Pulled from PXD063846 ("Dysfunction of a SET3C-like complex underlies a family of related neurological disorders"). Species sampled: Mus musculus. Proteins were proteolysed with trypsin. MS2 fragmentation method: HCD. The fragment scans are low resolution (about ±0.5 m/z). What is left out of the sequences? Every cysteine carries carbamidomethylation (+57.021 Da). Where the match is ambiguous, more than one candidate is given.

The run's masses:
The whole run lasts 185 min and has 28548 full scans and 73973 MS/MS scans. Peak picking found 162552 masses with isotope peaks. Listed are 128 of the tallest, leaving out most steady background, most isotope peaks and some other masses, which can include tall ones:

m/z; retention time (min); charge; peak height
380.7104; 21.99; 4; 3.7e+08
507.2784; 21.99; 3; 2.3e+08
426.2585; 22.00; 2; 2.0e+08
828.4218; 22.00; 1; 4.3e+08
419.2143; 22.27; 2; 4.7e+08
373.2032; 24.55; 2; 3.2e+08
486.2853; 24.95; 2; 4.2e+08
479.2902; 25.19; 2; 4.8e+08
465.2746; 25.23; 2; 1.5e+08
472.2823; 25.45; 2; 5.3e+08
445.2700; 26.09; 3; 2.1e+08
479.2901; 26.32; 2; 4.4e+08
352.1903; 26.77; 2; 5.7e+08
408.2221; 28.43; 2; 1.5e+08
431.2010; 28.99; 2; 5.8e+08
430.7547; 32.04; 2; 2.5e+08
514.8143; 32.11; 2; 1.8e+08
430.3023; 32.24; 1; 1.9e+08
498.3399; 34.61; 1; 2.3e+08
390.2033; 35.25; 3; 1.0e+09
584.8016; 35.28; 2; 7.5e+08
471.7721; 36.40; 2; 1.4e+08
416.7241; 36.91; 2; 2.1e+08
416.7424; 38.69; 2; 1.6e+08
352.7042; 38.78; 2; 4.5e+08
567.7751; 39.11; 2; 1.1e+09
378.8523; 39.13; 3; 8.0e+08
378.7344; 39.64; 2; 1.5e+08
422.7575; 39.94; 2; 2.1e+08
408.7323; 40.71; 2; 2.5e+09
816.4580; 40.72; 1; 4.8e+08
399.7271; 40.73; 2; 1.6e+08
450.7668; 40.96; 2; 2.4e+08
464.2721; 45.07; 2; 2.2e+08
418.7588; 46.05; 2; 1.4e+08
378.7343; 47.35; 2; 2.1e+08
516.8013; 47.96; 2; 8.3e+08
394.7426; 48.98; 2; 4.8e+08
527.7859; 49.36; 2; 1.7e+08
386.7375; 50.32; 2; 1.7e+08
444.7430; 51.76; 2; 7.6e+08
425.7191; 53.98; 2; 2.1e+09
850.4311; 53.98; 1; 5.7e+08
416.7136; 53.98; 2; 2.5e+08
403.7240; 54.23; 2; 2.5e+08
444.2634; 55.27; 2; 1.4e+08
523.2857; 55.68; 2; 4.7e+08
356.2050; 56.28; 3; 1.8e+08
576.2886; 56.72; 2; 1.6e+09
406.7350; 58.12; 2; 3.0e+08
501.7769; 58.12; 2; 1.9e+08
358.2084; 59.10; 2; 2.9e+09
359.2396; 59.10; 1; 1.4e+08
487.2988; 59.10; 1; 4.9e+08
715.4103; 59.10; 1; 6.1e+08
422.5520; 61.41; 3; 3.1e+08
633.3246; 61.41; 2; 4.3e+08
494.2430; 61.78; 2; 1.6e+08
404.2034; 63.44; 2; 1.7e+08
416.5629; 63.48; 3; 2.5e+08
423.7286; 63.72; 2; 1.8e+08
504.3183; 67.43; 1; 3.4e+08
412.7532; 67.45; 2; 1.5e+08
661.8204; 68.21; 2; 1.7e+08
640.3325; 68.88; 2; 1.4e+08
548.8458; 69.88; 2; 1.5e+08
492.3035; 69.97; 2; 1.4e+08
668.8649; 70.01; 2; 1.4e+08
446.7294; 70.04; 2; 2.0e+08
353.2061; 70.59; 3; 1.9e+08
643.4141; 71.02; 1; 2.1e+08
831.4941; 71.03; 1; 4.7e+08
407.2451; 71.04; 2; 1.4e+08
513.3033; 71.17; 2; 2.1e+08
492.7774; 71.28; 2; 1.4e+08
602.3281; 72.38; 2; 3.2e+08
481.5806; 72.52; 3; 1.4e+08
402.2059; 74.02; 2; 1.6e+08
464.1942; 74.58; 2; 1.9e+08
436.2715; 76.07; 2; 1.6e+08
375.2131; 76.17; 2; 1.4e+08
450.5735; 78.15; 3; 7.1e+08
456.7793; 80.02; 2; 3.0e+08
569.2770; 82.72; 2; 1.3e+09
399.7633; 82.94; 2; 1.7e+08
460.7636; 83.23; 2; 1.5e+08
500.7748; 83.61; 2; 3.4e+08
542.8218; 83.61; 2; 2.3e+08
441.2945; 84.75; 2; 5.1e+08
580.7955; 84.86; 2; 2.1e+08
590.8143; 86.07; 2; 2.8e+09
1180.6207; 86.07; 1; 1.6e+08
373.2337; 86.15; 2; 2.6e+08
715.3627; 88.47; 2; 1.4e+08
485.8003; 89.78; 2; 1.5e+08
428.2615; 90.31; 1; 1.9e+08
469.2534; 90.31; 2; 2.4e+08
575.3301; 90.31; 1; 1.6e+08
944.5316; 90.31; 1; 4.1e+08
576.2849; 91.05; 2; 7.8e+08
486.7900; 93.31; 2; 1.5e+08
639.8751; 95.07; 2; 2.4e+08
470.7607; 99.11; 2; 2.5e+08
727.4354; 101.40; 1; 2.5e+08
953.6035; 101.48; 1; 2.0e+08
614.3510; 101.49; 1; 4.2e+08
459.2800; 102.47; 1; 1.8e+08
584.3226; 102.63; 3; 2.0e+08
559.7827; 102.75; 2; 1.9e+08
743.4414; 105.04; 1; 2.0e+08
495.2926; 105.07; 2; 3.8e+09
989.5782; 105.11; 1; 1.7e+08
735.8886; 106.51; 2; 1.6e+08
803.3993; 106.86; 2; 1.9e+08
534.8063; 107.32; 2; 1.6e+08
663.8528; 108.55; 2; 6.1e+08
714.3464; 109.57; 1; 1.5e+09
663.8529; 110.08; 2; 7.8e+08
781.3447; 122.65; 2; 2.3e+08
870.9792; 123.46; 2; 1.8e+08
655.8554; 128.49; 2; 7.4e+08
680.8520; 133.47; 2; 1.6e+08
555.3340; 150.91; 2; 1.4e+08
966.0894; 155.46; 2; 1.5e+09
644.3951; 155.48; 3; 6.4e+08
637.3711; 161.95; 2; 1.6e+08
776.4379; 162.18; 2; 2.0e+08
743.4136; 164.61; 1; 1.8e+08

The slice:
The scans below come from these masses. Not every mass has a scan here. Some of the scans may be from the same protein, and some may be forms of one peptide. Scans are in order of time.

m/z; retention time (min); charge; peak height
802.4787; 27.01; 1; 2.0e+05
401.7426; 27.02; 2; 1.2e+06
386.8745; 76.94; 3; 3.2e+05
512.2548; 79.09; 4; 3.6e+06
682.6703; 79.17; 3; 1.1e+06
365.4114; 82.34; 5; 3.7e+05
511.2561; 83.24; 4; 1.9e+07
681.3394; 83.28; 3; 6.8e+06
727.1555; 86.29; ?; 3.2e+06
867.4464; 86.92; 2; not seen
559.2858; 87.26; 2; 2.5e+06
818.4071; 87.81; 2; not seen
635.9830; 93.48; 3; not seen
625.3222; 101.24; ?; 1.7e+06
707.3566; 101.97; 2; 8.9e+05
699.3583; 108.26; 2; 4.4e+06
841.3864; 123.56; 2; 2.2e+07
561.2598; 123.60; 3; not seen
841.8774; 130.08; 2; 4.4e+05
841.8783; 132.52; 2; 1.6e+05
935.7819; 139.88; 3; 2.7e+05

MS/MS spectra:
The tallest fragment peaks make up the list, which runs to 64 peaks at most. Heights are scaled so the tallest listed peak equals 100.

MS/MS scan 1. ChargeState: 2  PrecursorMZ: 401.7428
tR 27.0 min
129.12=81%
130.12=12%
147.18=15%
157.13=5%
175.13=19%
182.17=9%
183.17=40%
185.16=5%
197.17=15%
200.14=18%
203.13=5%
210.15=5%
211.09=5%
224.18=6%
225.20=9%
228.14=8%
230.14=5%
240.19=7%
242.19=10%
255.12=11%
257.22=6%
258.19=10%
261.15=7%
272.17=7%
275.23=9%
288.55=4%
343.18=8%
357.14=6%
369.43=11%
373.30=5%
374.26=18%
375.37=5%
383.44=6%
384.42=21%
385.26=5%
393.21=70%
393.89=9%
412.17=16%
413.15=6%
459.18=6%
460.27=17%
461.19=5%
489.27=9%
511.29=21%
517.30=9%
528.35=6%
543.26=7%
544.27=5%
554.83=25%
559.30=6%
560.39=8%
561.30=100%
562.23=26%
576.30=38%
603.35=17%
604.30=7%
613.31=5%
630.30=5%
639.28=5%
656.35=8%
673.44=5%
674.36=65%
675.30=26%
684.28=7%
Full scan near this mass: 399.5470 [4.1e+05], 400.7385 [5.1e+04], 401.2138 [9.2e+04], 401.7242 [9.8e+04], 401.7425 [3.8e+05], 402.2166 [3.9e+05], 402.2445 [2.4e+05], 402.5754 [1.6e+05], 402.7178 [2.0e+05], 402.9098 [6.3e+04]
Fragment annotation: 561.30 y5; 393.21 precursor-H2O²⁺; 674.36 y6; 675.30 y6 13C; 562.23 y5 13C; 175.13 y1; 460.27 y4; 412.17 b4-H2O; 255.12 y2-NH3; 242.19 b2; 225.20 b2-NH3; 656.35 y6-H2O; 343.18 b3; 543.26 y5-H2O; 272.17 y2; 224.18 b2-H2O; 157.13 y1-H2O; 373.30 y3; 461.19 y4 13C
Best hit: KLTSTPR - 99%

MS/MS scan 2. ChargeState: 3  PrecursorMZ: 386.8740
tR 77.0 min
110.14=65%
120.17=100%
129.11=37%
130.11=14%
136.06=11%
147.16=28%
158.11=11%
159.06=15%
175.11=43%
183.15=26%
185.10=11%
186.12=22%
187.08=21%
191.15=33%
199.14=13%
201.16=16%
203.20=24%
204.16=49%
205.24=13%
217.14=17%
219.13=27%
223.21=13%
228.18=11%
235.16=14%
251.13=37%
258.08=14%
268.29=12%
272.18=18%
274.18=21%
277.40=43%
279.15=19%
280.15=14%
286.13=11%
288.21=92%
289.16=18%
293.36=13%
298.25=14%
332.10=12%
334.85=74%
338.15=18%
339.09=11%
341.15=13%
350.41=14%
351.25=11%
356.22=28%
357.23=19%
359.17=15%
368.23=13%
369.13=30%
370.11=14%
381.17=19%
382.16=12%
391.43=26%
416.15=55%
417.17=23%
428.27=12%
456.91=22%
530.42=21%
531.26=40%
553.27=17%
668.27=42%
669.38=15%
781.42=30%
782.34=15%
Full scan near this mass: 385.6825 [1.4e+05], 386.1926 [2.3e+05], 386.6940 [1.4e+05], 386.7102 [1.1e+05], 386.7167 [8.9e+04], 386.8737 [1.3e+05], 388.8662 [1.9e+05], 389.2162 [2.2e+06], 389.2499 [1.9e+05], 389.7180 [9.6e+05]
Fragment annotation: 120.17 imm(F); 288.21 y2; 334.85 y5²⁺; 110.14 imm(H); 175.11 y1; 668.27 y5; 531.26 y4; 781.42 y6; 219.13 a2; 391.43 y6²⁺; 456.91 y7²⁺; 530.42 y8²⁺; 381.17 precursor-H2O³⁺; 782.34 y6 13C; 669.38 y5 13C; 158.11 y1-NH3
Best hit: VFMLHQDLR - 95%

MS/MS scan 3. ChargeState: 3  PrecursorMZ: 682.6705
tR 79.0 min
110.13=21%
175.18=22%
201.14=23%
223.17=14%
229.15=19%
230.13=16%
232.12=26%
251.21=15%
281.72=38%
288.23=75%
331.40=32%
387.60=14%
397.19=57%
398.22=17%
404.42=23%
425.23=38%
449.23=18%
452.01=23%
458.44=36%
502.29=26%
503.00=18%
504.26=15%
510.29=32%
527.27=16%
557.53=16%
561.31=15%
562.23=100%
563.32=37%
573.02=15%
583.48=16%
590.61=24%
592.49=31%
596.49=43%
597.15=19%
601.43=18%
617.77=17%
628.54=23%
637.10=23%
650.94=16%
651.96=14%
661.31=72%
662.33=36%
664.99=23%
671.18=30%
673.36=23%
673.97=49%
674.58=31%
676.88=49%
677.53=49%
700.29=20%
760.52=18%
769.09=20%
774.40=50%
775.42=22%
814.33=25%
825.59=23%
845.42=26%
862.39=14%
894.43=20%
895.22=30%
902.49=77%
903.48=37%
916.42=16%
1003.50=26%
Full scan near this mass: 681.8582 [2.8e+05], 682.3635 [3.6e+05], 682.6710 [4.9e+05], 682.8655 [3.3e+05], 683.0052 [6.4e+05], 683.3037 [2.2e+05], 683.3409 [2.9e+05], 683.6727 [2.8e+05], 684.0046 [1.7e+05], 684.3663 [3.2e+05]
Fragment annotation: 562.23 y4; 902.49 y8; 661.31 y5; 397.19 b3; 774.40 y6; 676.88 precursor-H2O³⁺; 673.97 y12²⁺; 596.49 y15³⁺; 425.23 y3; 281.72 y4²⁺; 903.48 y8 13C; 563.32 y4 13C; 458.44 b7²⁺; 662.33 y5 13C; 331.40 y5²⁺; 510.29 b4; 502.29 y9²⁺; 845.42 y7; 232.12 a2; 1003.50 y9; 814.33 b6; 452.01 y8²⁺; 637.10 b11²⁺; 664.99 y12-H2O²⁺; 825.59 y14²⁺; 175.18 y1; 775.42 y6 13C; 110.13 imm(H); 700.29 b5; 769.09 y13²⁺; 894.43 y15²⁺; 601.43 b10²⁺; 398.22 b3 13C; 573.02 b9²⁺
Best hit: CVHIW(kyn)NTQTGALVHSYR - 90%
Protein: F-box-like/WD repeat-containing protein TBL1XR1 (Tbl1xr1, Q8BHJ5)

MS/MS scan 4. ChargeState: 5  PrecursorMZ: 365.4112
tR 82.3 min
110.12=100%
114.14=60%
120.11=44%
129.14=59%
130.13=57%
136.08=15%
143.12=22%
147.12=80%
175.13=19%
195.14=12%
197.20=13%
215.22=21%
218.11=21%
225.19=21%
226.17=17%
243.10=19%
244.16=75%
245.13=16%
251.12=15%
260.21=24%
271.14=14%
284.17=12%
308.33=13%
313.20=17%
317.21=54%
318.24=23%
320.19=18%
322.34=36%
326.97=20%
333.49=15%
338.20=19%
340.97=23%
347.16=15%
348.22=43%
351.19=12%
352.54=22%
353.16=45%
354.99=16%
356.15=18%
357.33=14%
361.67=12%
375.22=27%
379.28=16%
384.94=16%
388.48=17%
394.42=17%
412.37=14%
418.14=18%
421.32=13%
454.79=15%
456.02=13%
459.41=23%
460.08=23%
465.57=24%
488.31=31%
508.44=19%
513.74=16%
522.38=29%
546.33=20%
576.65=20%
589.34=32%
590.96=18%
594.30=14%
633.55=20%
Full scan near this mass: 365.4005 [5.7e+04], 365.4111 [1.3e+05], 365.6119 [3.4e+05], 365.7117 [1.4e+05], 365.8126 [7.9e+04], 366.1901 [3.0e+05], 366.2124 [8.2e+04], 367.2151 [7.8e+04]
Fragment annotation: 110.12 imm(H); 147.12 y1; 244.16 b2; 129.14 y1-H2O; 317.21 y3; 322.34 y6²⁺; 260.21 y2; 459.41 y8²⁺; 590.96 b10²⁺
Best hit: KDEIGHILHHVNIGLK - 99%

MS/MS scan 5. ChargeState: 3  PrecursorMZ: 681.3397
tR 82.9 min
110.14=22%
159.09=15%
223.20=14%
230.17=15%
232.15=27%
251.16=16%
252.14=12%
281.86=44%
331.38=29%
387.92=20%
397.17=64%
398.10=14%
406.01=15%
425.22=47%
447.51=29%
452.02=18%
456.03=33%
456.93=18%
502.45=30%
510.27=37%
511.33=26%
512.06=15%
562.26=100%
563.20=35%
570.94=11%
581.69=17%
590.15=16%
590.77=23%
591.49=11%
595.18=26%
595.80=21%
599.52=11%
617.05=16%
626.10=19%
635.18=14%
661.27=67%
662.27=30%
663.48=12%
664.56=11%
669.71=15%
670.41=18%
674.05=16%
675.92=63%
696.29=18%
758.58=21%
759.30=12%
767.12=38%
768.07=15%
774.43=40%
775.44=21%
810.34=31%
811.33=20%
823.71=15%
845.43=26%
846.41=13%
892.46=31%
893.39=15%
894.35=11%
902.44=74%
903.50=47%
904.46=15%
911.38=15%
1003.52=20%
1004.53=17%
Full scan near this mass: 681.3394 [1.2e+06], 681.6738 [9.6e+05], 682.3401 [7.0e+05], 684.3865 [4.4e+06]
Compared with scan 3, the neutral mass is about 3.99 Da lighter. The peaks in common include scan 3's y5²⁺, y6, y7, y8, y8²⁺, y9, y9²⁺ and y12²⁺. Moved by the same mass, divided by the ion's charge: that scan's b5 to 696.29, b6 to 810.34, b9²⁺ to 570.94, b10²⁺ to 599.52, y13²⁺ to 767.12.
Fragment annotation: 562.26 y4; 902.44 y8; 661.27 y5; 397.17 b3; 425.22 y3; 903.50 y8 13C; 281.86 y4²⁺; 774.43 y6; 767.12 y13²⁺; 510.27 b4; 563.20 y4 13C; 810.34 b6; 502.45 y9²⁺; 662.27 y5 13C; 331.38 y5²⁺; 232.15 a2; 845.43 y7; 110.14 imm(H); 775.44 y6 13C; 387.92 y6²⁺; 811.33 b6 13C; 1003.52 y9; 696.29 b5; 452.02 y8²⁺; 617.05 y11²⁺; 674.05 y12²⁺; 823.71 y14²⁺; 911.38 b7; 159.09 imm(W); 398.10 b3 13C; 846.41 y7 13C; 599.52 b10²⁺; 570.94 b9²⁺
Best hit: CVHIWNTQTGALVHSYR - 99%
Protein: F-box-like/WD repeat-containing protein TBL1XR1 (Tbl1xr1, Q8BHJ5)

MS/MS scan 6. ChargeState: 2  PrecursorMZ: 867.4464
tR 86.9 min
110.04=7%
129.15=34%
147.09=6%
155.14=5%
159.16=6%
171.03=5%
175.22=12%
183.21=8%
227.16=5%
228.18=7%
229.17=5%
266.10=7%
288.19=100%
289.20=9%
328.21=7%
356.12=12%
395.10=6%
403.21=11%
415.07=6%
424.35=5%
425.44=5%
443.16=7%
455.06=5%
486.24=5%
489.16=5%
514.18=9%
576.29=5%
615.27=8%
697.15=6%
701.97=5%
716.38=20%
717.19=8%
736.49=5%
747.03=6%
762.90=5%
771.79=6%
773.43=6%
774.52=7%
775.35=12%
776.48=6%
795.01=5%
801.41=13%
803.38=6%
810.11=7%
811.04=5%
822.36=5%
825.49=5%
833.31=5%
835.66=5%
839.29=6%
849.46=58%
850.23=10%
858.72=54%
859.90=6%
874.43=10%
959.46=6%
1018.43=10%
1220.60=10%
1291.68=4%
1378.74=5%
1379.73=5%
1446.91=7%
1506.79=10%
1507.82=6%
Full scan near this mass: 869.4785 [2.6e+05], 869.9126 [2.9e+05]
Fragment annotation: 288.19 y2; 858.72 precursor-H2O²⁺; 716.38 b8; 356.12 b4; 775.35 y6; 175.22 y1; 403.21 y3; 1018.43 y9; 1506.79 y15; 874.43 y7; 1220.60 y11; 514.18 b6; 717.19 b8 13C; 615.27 y5; 228.18 b2; 328.21 a4; 443.16 b5; 959.46 b11; 776.48 y6 13C; 803.38 y16²⁺; 773.43 b9; 1507.82 y15 13C; 486.24 a6; 1378.74 y13; 1291.68 y12
Best hit: KVGASASDGSVCVLDLR - 99%
Protein: F-box-like/WD repeat-containing protein TBL1XR1 (Tbl1xr1, Q8BHJ5) (or a close relative)

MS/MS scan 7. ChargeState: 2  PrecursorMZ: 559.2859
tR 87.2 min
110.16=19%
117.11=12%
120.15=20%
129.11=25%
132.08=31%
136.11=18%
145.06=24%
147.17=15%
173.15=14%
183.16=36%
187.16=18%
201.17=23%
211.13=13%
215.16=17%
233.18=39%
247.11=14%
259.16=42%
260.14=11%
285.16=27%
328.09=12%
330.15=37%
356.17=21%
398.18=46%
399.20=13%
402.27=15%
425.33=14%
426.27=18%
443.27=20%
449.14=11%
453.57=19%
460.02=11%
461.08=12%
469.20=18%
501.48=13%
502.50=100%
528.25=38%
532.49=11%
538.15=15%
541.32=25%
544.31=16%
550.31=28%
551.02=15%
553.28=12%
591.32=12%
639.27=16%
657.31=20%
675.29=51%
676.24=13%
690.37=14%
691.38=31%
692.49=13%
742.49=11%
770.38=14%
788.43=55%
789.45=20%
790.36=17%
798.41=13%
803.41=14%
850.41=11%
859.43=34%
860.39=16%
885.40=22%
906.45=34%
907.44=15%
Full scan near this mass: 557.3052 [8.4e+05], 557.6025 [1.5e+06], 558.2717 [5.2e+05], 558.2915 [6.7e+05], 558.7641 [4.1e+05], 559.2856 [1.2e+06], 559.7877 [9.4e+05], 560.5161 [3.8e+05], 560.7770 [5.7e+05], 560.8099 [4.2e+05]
Fragment annotation: 788.43 y7; 675.29 y6; 259.16 b3; 233.18 y2; 528.25 y5; 330.15 b4; 859.43 y8; 132.08 y1; 550.31 precursor-H2O²⁺; 145.06 b2; 885.40 b9; 789.45 y7 13C; 657.31 y6-H2O; 120.15 imm(F); 443.27 b5; 110.16 imm(H); 215.16 y2-H2O; 860.39 y8 13C; 770.38 y7-H2O or a8; 798.41 b8; 676.24 y6 13C; 117.11 a2
Best hit: SGNALFHASTL - 99%

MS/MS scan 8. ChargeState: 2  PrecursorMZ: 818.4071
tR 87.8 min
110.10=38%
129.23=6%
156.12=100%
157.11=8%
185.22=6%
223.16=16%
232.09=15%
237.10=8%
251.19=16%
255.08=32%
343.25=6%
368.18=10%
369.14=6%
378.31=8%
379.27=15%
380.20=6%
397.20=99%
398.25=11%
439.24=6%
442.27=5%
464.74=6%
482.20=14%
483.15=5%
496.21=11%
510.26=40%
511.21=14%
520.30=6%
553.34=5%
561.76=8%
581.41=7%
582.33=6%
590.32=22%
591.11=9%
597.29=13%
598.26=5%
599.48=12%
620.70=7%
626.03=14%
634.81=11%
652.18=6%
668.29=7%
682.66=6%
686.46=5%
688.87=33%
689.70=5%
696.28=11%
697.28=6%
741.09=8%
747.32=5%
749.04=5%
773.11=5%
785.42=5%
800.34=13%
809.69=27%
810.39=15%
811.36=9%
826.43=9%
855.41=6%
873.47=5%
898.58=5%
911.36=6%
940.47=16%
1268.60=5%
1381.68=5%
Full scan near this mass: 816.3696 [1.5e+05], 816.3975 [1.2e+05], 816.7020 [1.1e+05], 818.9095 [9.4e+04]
Against scan 5, this peptide measures about 406.20 Da lighter. Recurring here: that scan's b3, b4, b5, b6, b7 and b10²⁺. Shifted by that mass: scan 5's y4 to 156.12 (y1 here), y5 to 255.08 (y2 here), y6 to 368.18 (y3 here), y7 to 439.24 (y4 here), y8 to 496.21 (y5 here).
Fragment annotation: 156.12 y1; 397.20 b3; 510.26 b4; 110.10 imm(H); 688.87 y12²⁺; 255.08 y2; 809.69 precursor-H2O²⁺; 940.47 y9; 232.09 a2; 379.27 b3-H2O; 810.39 b6; 482.20 a4; 511.21 b4 13C; 597.29 y6; 599.48 b10²⁺; 696.28 b5; 398.25 b3 13C; 634.81 b11²⁺; 496.21 y5; 368.18 y3; 826.43 y8; 811.36 b6 13C; 237.10 y2-H2O; 668.29 a5; 520.30 b8²⁺; 911.36 b7; 697.28 b5 13C; 439.24 y4; 1268.60 b11; 1381.68 b12; 598.26 y6 13C
Best hit: CVHIWNTQTGALVH - 99%
Protein: F-box-like/WD repeat-containing protein TBL1XR1 (Tbl1xr1, Q8BHJ5)

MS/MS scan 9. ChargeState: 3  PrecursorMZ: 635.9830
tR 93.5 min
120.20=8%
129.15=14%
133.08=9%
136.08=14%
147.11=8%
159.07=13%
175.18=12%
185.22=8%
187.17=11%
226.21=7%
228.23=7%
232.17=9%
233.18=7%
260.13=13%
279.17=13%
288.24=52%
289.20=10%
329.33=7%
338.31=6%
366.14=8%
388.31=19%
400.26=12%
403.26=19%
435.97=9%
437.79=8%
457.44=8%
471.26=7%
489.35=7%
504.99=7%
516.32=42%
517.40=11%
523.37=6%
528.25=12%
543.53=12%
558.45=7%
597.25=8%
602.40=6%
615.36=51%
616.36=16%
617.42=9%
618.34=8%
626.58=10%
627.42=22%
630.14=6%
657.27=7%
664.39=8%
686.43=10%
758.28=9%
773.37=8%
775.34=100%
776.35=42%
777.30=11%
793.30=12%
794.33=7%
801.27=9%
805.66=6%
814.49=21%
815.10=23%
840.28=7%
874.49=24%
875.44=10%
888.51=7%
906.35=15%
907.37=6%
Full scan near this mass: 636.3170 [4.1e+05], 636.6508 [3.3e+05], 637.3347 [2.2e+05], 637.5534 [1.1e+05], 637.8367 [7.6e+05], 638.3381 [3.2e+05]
Compared with scan 6, this peptide measures about 172.05 Da heavier. Shared peaks include scan 6's y1, y2, y3, y6 and y7. Shifted by that mass: scan 6's b2 to 400.26 (b4 here), b4 to 528.25 (b6 here), b6 to 686.43 (b8 here), b8 to 888.51 (b10 here).
Fragment annotation: 775.34 y6; 288.24 y2; 615.36 y5 or b7; 776.35 y6 13C; 516.32 y4; 874.49 y7; 403.26 y3; 388.31 y6²⁺; 175.18 y1; 528.25 b6; 400.26 b4; 517.40 y4 13C; 875.44 y7 13C; 686.43 b8; 435.97 b10-H2O²⁺; 773.37 b9; 437.79 y7²⁺; 888.51 b10
Best hit: GDKVGASASDGSVCVLDLR - 99%
Protein: F-box-like/WD repeat-containing protein TBL1XR1 (Tbl1xr1, Q8BHJ5) (or a close relative)

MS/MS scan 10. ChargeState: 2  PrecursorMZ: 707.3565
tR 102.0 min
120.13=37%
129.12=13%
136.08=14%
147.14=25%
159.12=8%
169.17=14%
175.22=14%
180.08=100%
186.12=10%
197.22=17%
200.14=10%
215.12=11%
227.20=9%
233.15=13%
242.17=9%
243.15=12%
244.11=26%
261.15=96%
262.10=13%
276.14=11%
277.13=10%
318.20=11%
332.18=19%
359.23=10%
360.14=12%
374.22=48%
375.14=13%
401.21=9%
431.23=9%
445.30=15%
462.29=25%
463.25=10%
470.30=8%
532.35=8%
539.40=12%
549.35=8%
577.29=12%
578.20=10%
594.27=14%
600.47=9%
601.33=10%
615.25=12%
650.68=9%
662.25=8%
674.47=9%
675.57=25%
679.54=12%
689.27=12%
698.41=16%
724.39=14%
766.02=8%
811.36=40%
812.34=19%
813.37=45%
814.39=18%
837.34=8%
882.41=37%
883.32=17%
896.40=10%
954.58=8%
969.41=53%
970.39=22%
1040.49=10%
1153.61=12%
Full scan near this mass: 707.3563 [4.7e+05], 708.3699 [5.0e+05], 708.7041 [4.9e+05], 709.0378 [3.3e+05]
Fragment annotation: 261.15 b2; 969.41 y9; 374.22 b3; 811.36 y7; 882.41 y8; 120.13 imm(F); 462.29 y4; 970.39 y9 13C; 812.34 y7 13C; 883.32 y8 13C; 698.41 precursor-H2O²⁺; 445.30 b4; 724.39 y6; 175.22 y1; 375.14 b3 13C; 233.15 a2; 577.29 y5; 1153.61 y11; 243.15 b2-H2O; 1040.49 y10; 463.25 y4 13C; 532.35 b5; 837.34 b8
Best hit: LM(ox)LASASFDSTVR - 50% / IM(ox)LASASFDSTVR - 50%
The sequence fits with Ile and with Leu.
Protein: F-box-like/WD repeat-containing protein TBL1XR1 (Tbl1xr1, Q8BHJ5) (or a close relative)

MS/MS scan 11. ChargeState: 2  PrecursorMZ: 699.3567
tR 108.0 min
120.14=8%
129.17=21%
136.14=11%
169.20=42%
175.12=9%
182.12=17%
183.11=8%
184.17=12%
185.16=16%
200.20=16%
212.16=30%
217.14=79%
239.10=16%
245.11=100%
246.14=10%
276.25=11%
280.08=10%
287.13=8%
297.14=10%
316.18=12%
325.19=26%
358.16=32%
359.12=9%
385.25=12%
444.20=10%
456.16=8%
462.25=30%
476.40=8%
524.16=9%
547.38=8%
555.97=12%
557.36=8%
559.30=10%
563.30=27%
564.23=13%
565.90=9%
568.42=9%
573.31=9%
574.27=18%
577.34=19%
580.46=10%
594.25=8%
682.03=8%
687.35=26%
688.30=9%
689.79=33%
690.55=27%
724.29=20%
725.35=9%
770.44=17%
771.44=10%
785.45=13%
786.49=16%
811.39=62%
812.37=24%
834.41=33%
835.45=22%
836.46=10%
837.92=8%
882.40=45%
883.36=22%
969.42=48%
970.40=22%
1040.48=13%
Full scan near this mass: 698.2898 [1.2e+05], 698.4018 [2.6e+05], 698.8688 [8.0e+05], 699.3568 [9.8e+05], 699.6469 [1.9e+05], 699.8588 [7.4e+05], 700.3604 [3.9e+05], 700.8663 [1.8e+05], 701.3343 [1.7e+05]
Fragment annotation: 245.11 b2; 217.14 a2; 811.39 y7; 969.42 y9; 882.40 y8; 358.16 b3; 462.25 y4; 812.37 y7 13C; 970.40 y9 13C; 883.36 y8 13C; 724.29 y6; 577.34 y5 or y11²⁺; 1040.48 y10; 444.20 y4-H2O; 559.30 y5-H2O or a6; 175.12 y1; 359.12 b3 13C; 725.35 y6 13C; 120.14 imm(F)
Best hit: LMLASASFDSTVR - 50% / IMLASASFDSTVR - 50%
The sequence fits with Ile and with Leu.
Protein: F-box-like/WD repeat-containing protein TBL1XR1 (Tbl1xr1, Q8BHJ5) (or a close relative)

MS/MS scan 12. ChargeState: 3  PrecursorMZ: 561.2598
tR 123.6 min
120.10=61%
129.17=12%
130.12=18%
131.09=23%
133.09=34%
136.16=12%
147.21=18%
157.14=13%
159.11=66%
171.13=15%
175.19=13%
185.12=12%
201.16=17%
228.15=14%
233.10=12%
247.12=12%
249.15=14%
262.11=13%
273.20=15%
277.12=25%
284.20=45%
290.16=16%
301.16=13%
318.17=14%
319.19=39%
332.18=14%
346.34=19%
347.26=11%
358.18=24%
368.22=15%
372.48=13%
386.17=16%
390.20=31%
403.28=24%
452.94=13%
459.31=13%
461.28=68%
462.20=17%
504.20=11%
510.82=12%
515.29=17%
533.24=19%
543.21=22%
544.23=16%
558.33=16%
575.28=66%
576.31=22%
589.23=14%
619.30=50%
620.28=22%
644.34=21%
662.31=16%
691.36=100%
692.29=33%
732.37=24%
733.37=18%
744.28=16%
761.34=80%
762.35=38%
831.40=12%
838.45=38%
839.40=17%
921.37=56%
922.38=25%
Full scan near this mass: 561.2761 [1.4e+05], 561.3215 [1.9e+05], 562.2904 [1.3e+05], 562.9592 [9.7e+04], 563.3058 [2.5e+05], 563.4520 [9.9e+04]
Fragment annotation: 761.34 y7 or b8; 575.28 y6; 120.10 imm(F); 921.37 y8 or b9; 319.19 y3; 390.20 y4; 358.18 a5; 131.09 a2; 576.31 y6 13C; 644.34 b7-H2O; 533.24 b6; 130.12 y1-NH3; 147.21 y1; 515.29 b6-H2O; 386.17 b5; 744.28 y7-NH3; 662.31 b7; 368.22 b5-H2O; 273.20 b4; 301.16 y3-H2O; 262.11 y2; 510.82 y9²⁺
Best hit: GTGGIFEVCWNAAGDK - 99%
Protein: F-box-like/WD repeat-containing protein TBL1XR1 (Tbl1xr1, Q8BHJ5)

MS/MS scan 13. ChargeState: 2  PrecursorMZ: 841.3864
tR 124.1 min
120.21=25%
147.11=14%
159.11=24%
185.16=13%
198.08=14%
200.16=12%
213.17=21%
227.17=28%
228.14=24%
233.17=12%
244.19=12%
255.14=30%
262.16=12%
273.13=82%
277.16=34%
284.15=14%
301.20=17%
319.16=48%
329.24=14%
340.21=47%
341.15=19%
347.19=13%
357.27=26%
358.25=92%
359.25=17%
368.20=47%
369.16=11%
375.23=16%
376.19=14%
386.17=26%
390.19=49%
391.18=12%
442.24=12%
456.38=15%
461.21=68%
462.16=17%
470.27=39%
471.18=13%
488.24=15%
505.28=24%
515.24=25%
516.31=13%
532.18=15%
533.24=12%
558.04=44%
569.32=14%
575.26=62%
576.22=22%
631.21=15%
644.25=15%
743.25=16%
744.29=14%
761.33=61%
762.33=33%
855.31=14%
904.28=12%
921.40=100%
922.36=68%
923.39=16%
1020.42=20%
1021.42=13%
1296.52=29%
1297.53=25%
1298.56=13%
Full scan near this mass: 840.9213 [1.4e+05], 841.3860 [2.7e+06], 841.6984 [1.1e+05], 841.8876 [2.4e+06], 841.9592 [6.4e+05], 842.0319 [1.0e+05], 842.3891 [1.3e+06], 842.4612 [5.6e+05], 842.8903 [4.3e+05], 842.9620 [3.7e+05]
The same neutral mass as scan 12, at another charge. Recurring here: that scan's b4, b5, b6, y1, y2, y3, y4 and y6.
Fragment annotation: 921.40 y8; 273.13 b4; 461.21 y5; 922.36 y8 13C; 575.26 y6; 761.33 y7 or b8; 390.19 y4; 319.16 y3; 368.20 b5-H2O; 255.14 b4-H2O; 1296.52 y11; 386.17 b5; 515.24 b6-H2O; 1297.53 y11 13C; 120.21 imm(F); 505.28 a6; 576.22 y6 13C; 1020.42 y9; 301.20 y3-H2O; 462.16 y5 13C; 644.25 b7-H2O; 147.11 y1; 198.08 b3-H2O; 1021.42 y9 13C; 262.16 y2; 391.18 y4 13C; 244.19 y2-H2O; 533.24 b6; 369.16 b5-H2O 13C
Best hit: GTGGIFEVCWNAAGDK - 99%
Protein: F-box-like/WD repeat-containing protein TBL1XR1 (Tbl1xr1, Q8BHJ5)

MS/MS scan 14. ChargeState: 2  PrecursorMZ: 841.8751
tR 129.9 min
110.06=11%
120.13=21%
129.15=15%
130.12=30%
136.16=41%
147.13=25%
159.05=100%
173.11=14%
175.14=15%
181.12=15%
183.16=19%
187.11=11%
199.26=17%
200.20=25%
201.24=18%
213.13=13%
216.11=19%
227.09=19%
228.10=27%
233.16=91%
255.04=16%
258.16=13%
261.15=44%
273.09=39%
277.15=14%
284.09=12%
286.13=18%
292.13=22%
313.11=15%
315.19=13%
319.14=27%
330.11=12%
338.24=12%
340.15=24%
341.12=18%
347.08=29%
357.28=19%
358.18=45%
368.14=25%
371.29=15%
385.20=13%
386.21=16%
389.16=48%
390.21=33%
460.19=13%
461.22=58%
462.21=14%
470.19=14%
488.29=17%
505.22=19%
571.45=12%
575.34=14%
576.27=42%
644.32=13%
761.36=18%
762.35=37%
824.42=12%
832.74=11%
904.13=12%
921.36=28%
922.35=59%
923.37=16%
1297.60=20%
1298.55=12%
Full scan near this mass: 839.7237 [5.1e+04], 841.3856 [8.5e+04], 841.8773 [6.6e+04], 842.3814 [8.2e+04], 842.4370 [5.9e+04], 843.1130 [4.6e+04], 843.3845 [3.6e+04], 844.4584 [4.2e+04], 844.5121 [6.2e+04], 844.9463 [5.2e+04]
Relative to scan 13, the neutral mass is about 0.98 Da heavier. Shared peaks include scan 13's b4, b5, y1, y3, y4 and y5.
Fragment annotation: 922.35 y8; 461.22 y5; 358.18 a5; 576.27 y6; 273.09 b4; 762.35 y7; 390.21 y4; 130.12 y1-NH3; 921.36 b9; 319.14 y3; 147.13 y1; 368.14 b5-H2O; 120.13 imm(F); 1297.60 y11; 505.22 a6; 216.11 b3; 761.36 b8; 923.37 y8 13C; 386.21 b5; 255.04 b4-H2O; 129.15 y1-H2O; 462.21 y5 13C; 644.32 b7-H2O; 1298.55 y11 13C; 832.74 precursor-H2O²⁺
Best hit: GTGGIFEVCWN(deam)AAGDK - 98%
Protein: F-box-like/WD repeat-containing protein TBL1XR1 (Tbl1xr1, Q8BHJ5)

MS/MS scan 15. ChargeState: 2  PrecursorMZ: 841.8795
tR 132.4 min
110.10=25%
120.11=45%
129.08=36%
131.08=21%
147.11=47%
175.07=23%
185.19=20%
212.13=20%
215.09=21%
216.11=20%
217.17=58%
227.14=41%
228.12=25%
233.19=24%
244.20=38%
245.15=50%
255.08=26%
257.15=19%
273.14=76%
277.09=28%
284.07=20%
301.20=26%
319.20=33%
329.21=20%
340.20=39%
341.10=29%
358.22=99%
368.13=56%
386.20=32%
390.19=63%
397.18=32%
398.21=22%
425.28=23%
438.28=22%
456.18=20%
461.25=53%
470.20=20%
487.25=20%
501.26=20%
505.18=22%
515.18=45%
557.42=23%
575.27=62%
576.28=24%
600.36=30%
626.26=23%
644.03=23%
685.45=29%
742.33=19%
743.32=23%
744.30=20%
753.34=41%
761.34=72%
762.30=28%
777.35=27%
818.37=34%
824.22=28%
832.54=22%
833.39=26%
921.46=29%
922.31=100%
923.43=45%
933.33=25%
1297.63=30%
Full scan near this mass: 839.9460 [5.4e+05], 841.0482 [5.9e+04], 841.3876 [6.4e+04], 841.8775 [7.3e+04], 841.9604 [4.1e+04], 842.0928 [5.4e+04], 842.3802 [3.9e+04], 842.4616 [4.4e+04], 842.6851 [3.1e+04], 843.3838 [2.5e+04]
The same precursor as scan 14, but 3 min later. The peaks in common include scan 14's y1, y3, y4, y5, y6, y7, y8 and y11.
Fragment annotation: 922.31 y8; 358.22 a5; 273.14 b4; 761.34 b8; 390.19 y4; 368.13 b5-H2O; 461.25 y5; 245.15 a4 or y2-NH3; 147.11 y1; 515.18 b6-H2O; 120.11 imm(F); 923.43 y8 13C; 129.08 y1-H2O; 319.20 y3; 386.20 b5; 1297.63 y11; 921.46 b9; 762.30 y7; 255.08 b4-H2O; 301.20 y3-H2O; 576.28 y6; 743.32 b8-H2O; 505.18 a6; 131.08 a2; 216.11 b3
Best hit: GTGGIFEVCWN(deam)AAGDK - 90%
Protein: F-box-like/WD repeat-containing protein TBL1XR1 (Tbl1xr1, Q8BHJ5)

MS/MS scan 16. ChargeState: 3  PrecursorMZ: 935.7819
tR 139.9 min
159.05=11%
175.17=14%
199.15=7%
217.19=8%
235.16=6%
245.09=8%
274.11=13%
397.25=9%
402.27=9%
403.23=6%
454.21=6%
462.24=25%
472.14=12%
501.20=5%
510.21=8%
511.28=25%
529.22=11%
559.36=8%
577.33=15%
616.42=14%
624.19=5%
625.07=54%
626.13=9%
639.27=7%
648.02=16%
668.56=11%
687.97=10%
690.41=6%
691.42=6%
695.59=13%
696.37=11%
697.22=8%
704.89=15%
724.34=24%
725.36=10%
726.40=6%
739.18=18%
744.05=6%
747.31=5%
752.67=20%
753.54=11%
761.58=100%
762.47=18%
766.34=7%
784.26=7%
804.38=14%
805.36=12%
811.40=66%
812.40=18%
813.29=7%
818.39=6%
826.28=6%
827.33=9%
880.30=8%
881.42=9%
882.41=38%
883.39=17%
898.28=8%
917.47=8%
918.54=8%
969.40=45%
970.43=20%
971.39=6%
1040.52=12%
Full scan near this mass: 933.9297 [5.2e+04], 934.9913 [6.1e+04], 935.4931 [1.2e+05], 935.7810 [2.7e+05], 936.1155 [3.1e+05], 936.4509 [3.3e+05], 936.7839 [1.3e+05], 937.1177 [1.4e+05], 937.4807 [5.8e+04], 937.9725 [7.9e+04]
Fragment annotation: 761.58 b15²⁺; 811.40 y7; 969.40 y9; 882.41 y8; 511.28 b5-H2O; 462.24 y4; 724.34 y6; 970.43 y9 13C; 812.40 y7 13C; 648.02 b13²⁺; 577.33 y5; 704.89 b14²⁺; 175.17 y1; 274.11 b2 or y2; 472.14 b4; 1040.52 y10; 529.22 b5; 159.05 imm(W); 725.36 y6 13C; 881.42 b9-NH3; 827.33 b16²⁺; 898.28 b9; 559.36 y5-H2O; 880.30 b9-H2O; 784.26 b8; 766.34 b8-H2O; 454.21 b4-H2O; 690.41 y13-H2O²⁺; 501.20 a5; 747.31 y14-H2O²⁺
Best hit: WSPTGPGTNNPNANLMLASASFDSTVR - 99%
Protein: F-box-like/WD repeat-containing protein TBL1XR1 (Tbl1xr1, Q8BHJ5)

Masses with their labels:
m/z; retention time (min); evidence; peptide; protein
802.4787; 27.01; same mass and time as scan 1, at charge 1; KLTSTPR; -
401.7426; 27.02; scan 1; KLTSTPR; -
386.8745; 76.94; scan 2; VFMLHQDLR; -
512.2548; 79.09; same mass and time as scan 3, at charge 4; CVHIW(kyn)NTQTGALVHSYR; Tbl1xr1
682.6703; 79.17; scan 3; CVHIW(kyn)NTQTGALVHSYR; Tbl1xr1
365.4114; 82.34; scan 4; KDEIGHILHHVNIGLK; -
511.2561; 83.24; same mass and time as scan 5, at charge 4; CVHIWNTQTGALVHSYR; Tbl1xr1
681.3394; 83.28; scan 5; CVHIWNTQTGALVHSYR; Tbl1xr1
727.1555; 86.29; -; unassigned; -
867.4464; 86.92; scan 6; KVGASASDGSVCVLDLR; Tbl1xr1 (or a close relative)
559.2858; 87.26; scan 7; SGNALFHASTL; -
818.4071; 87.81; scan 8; CVHIWNTQTGALVH; Tbl1xr1
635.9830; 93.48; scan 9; GDKVGASASDGSVCVLDLR; Tbl1xr1 (or a close relative)
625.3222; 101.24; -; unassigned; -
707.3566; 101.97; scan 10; LM(ox)LASASFDSTVR (I or L uncertain); Tbl1xr1 (or a close relative)
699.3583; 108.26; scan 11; LMLASASFDSTVR (I or L uncertain); Tbl1xr1 (or a close relative)
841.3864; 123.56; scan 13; GTGGIFEVCWNAAGDK; Tbl1xr1
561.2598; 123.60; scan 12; GTGGIFEVCWNAAGDK; Tbl1xr1
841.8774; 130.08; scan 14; GTGGIFEVCWN(deam)AAGDK; Tbl1xr1
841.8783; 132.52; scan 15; GTGGIFEVCWN(deam)AAGDK; Tbl1xr1
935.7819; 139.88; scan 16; WSPTGPGTNNPNANLMLASASFDSTVR; Tbl1xr1

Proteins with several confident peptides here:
- Scans 3, 5, 6, 8, 9, 10, 11, 12, 13, 14, 15 and 16: 7 peptides of F-box-like/WD repeat-containing protein TBL1XR1 (Tbl1xr1, Q8BHJ5). These scans cover residues 399-425 and 465-513 of its 514 residues. 3 of the peptides could also come from a close relative.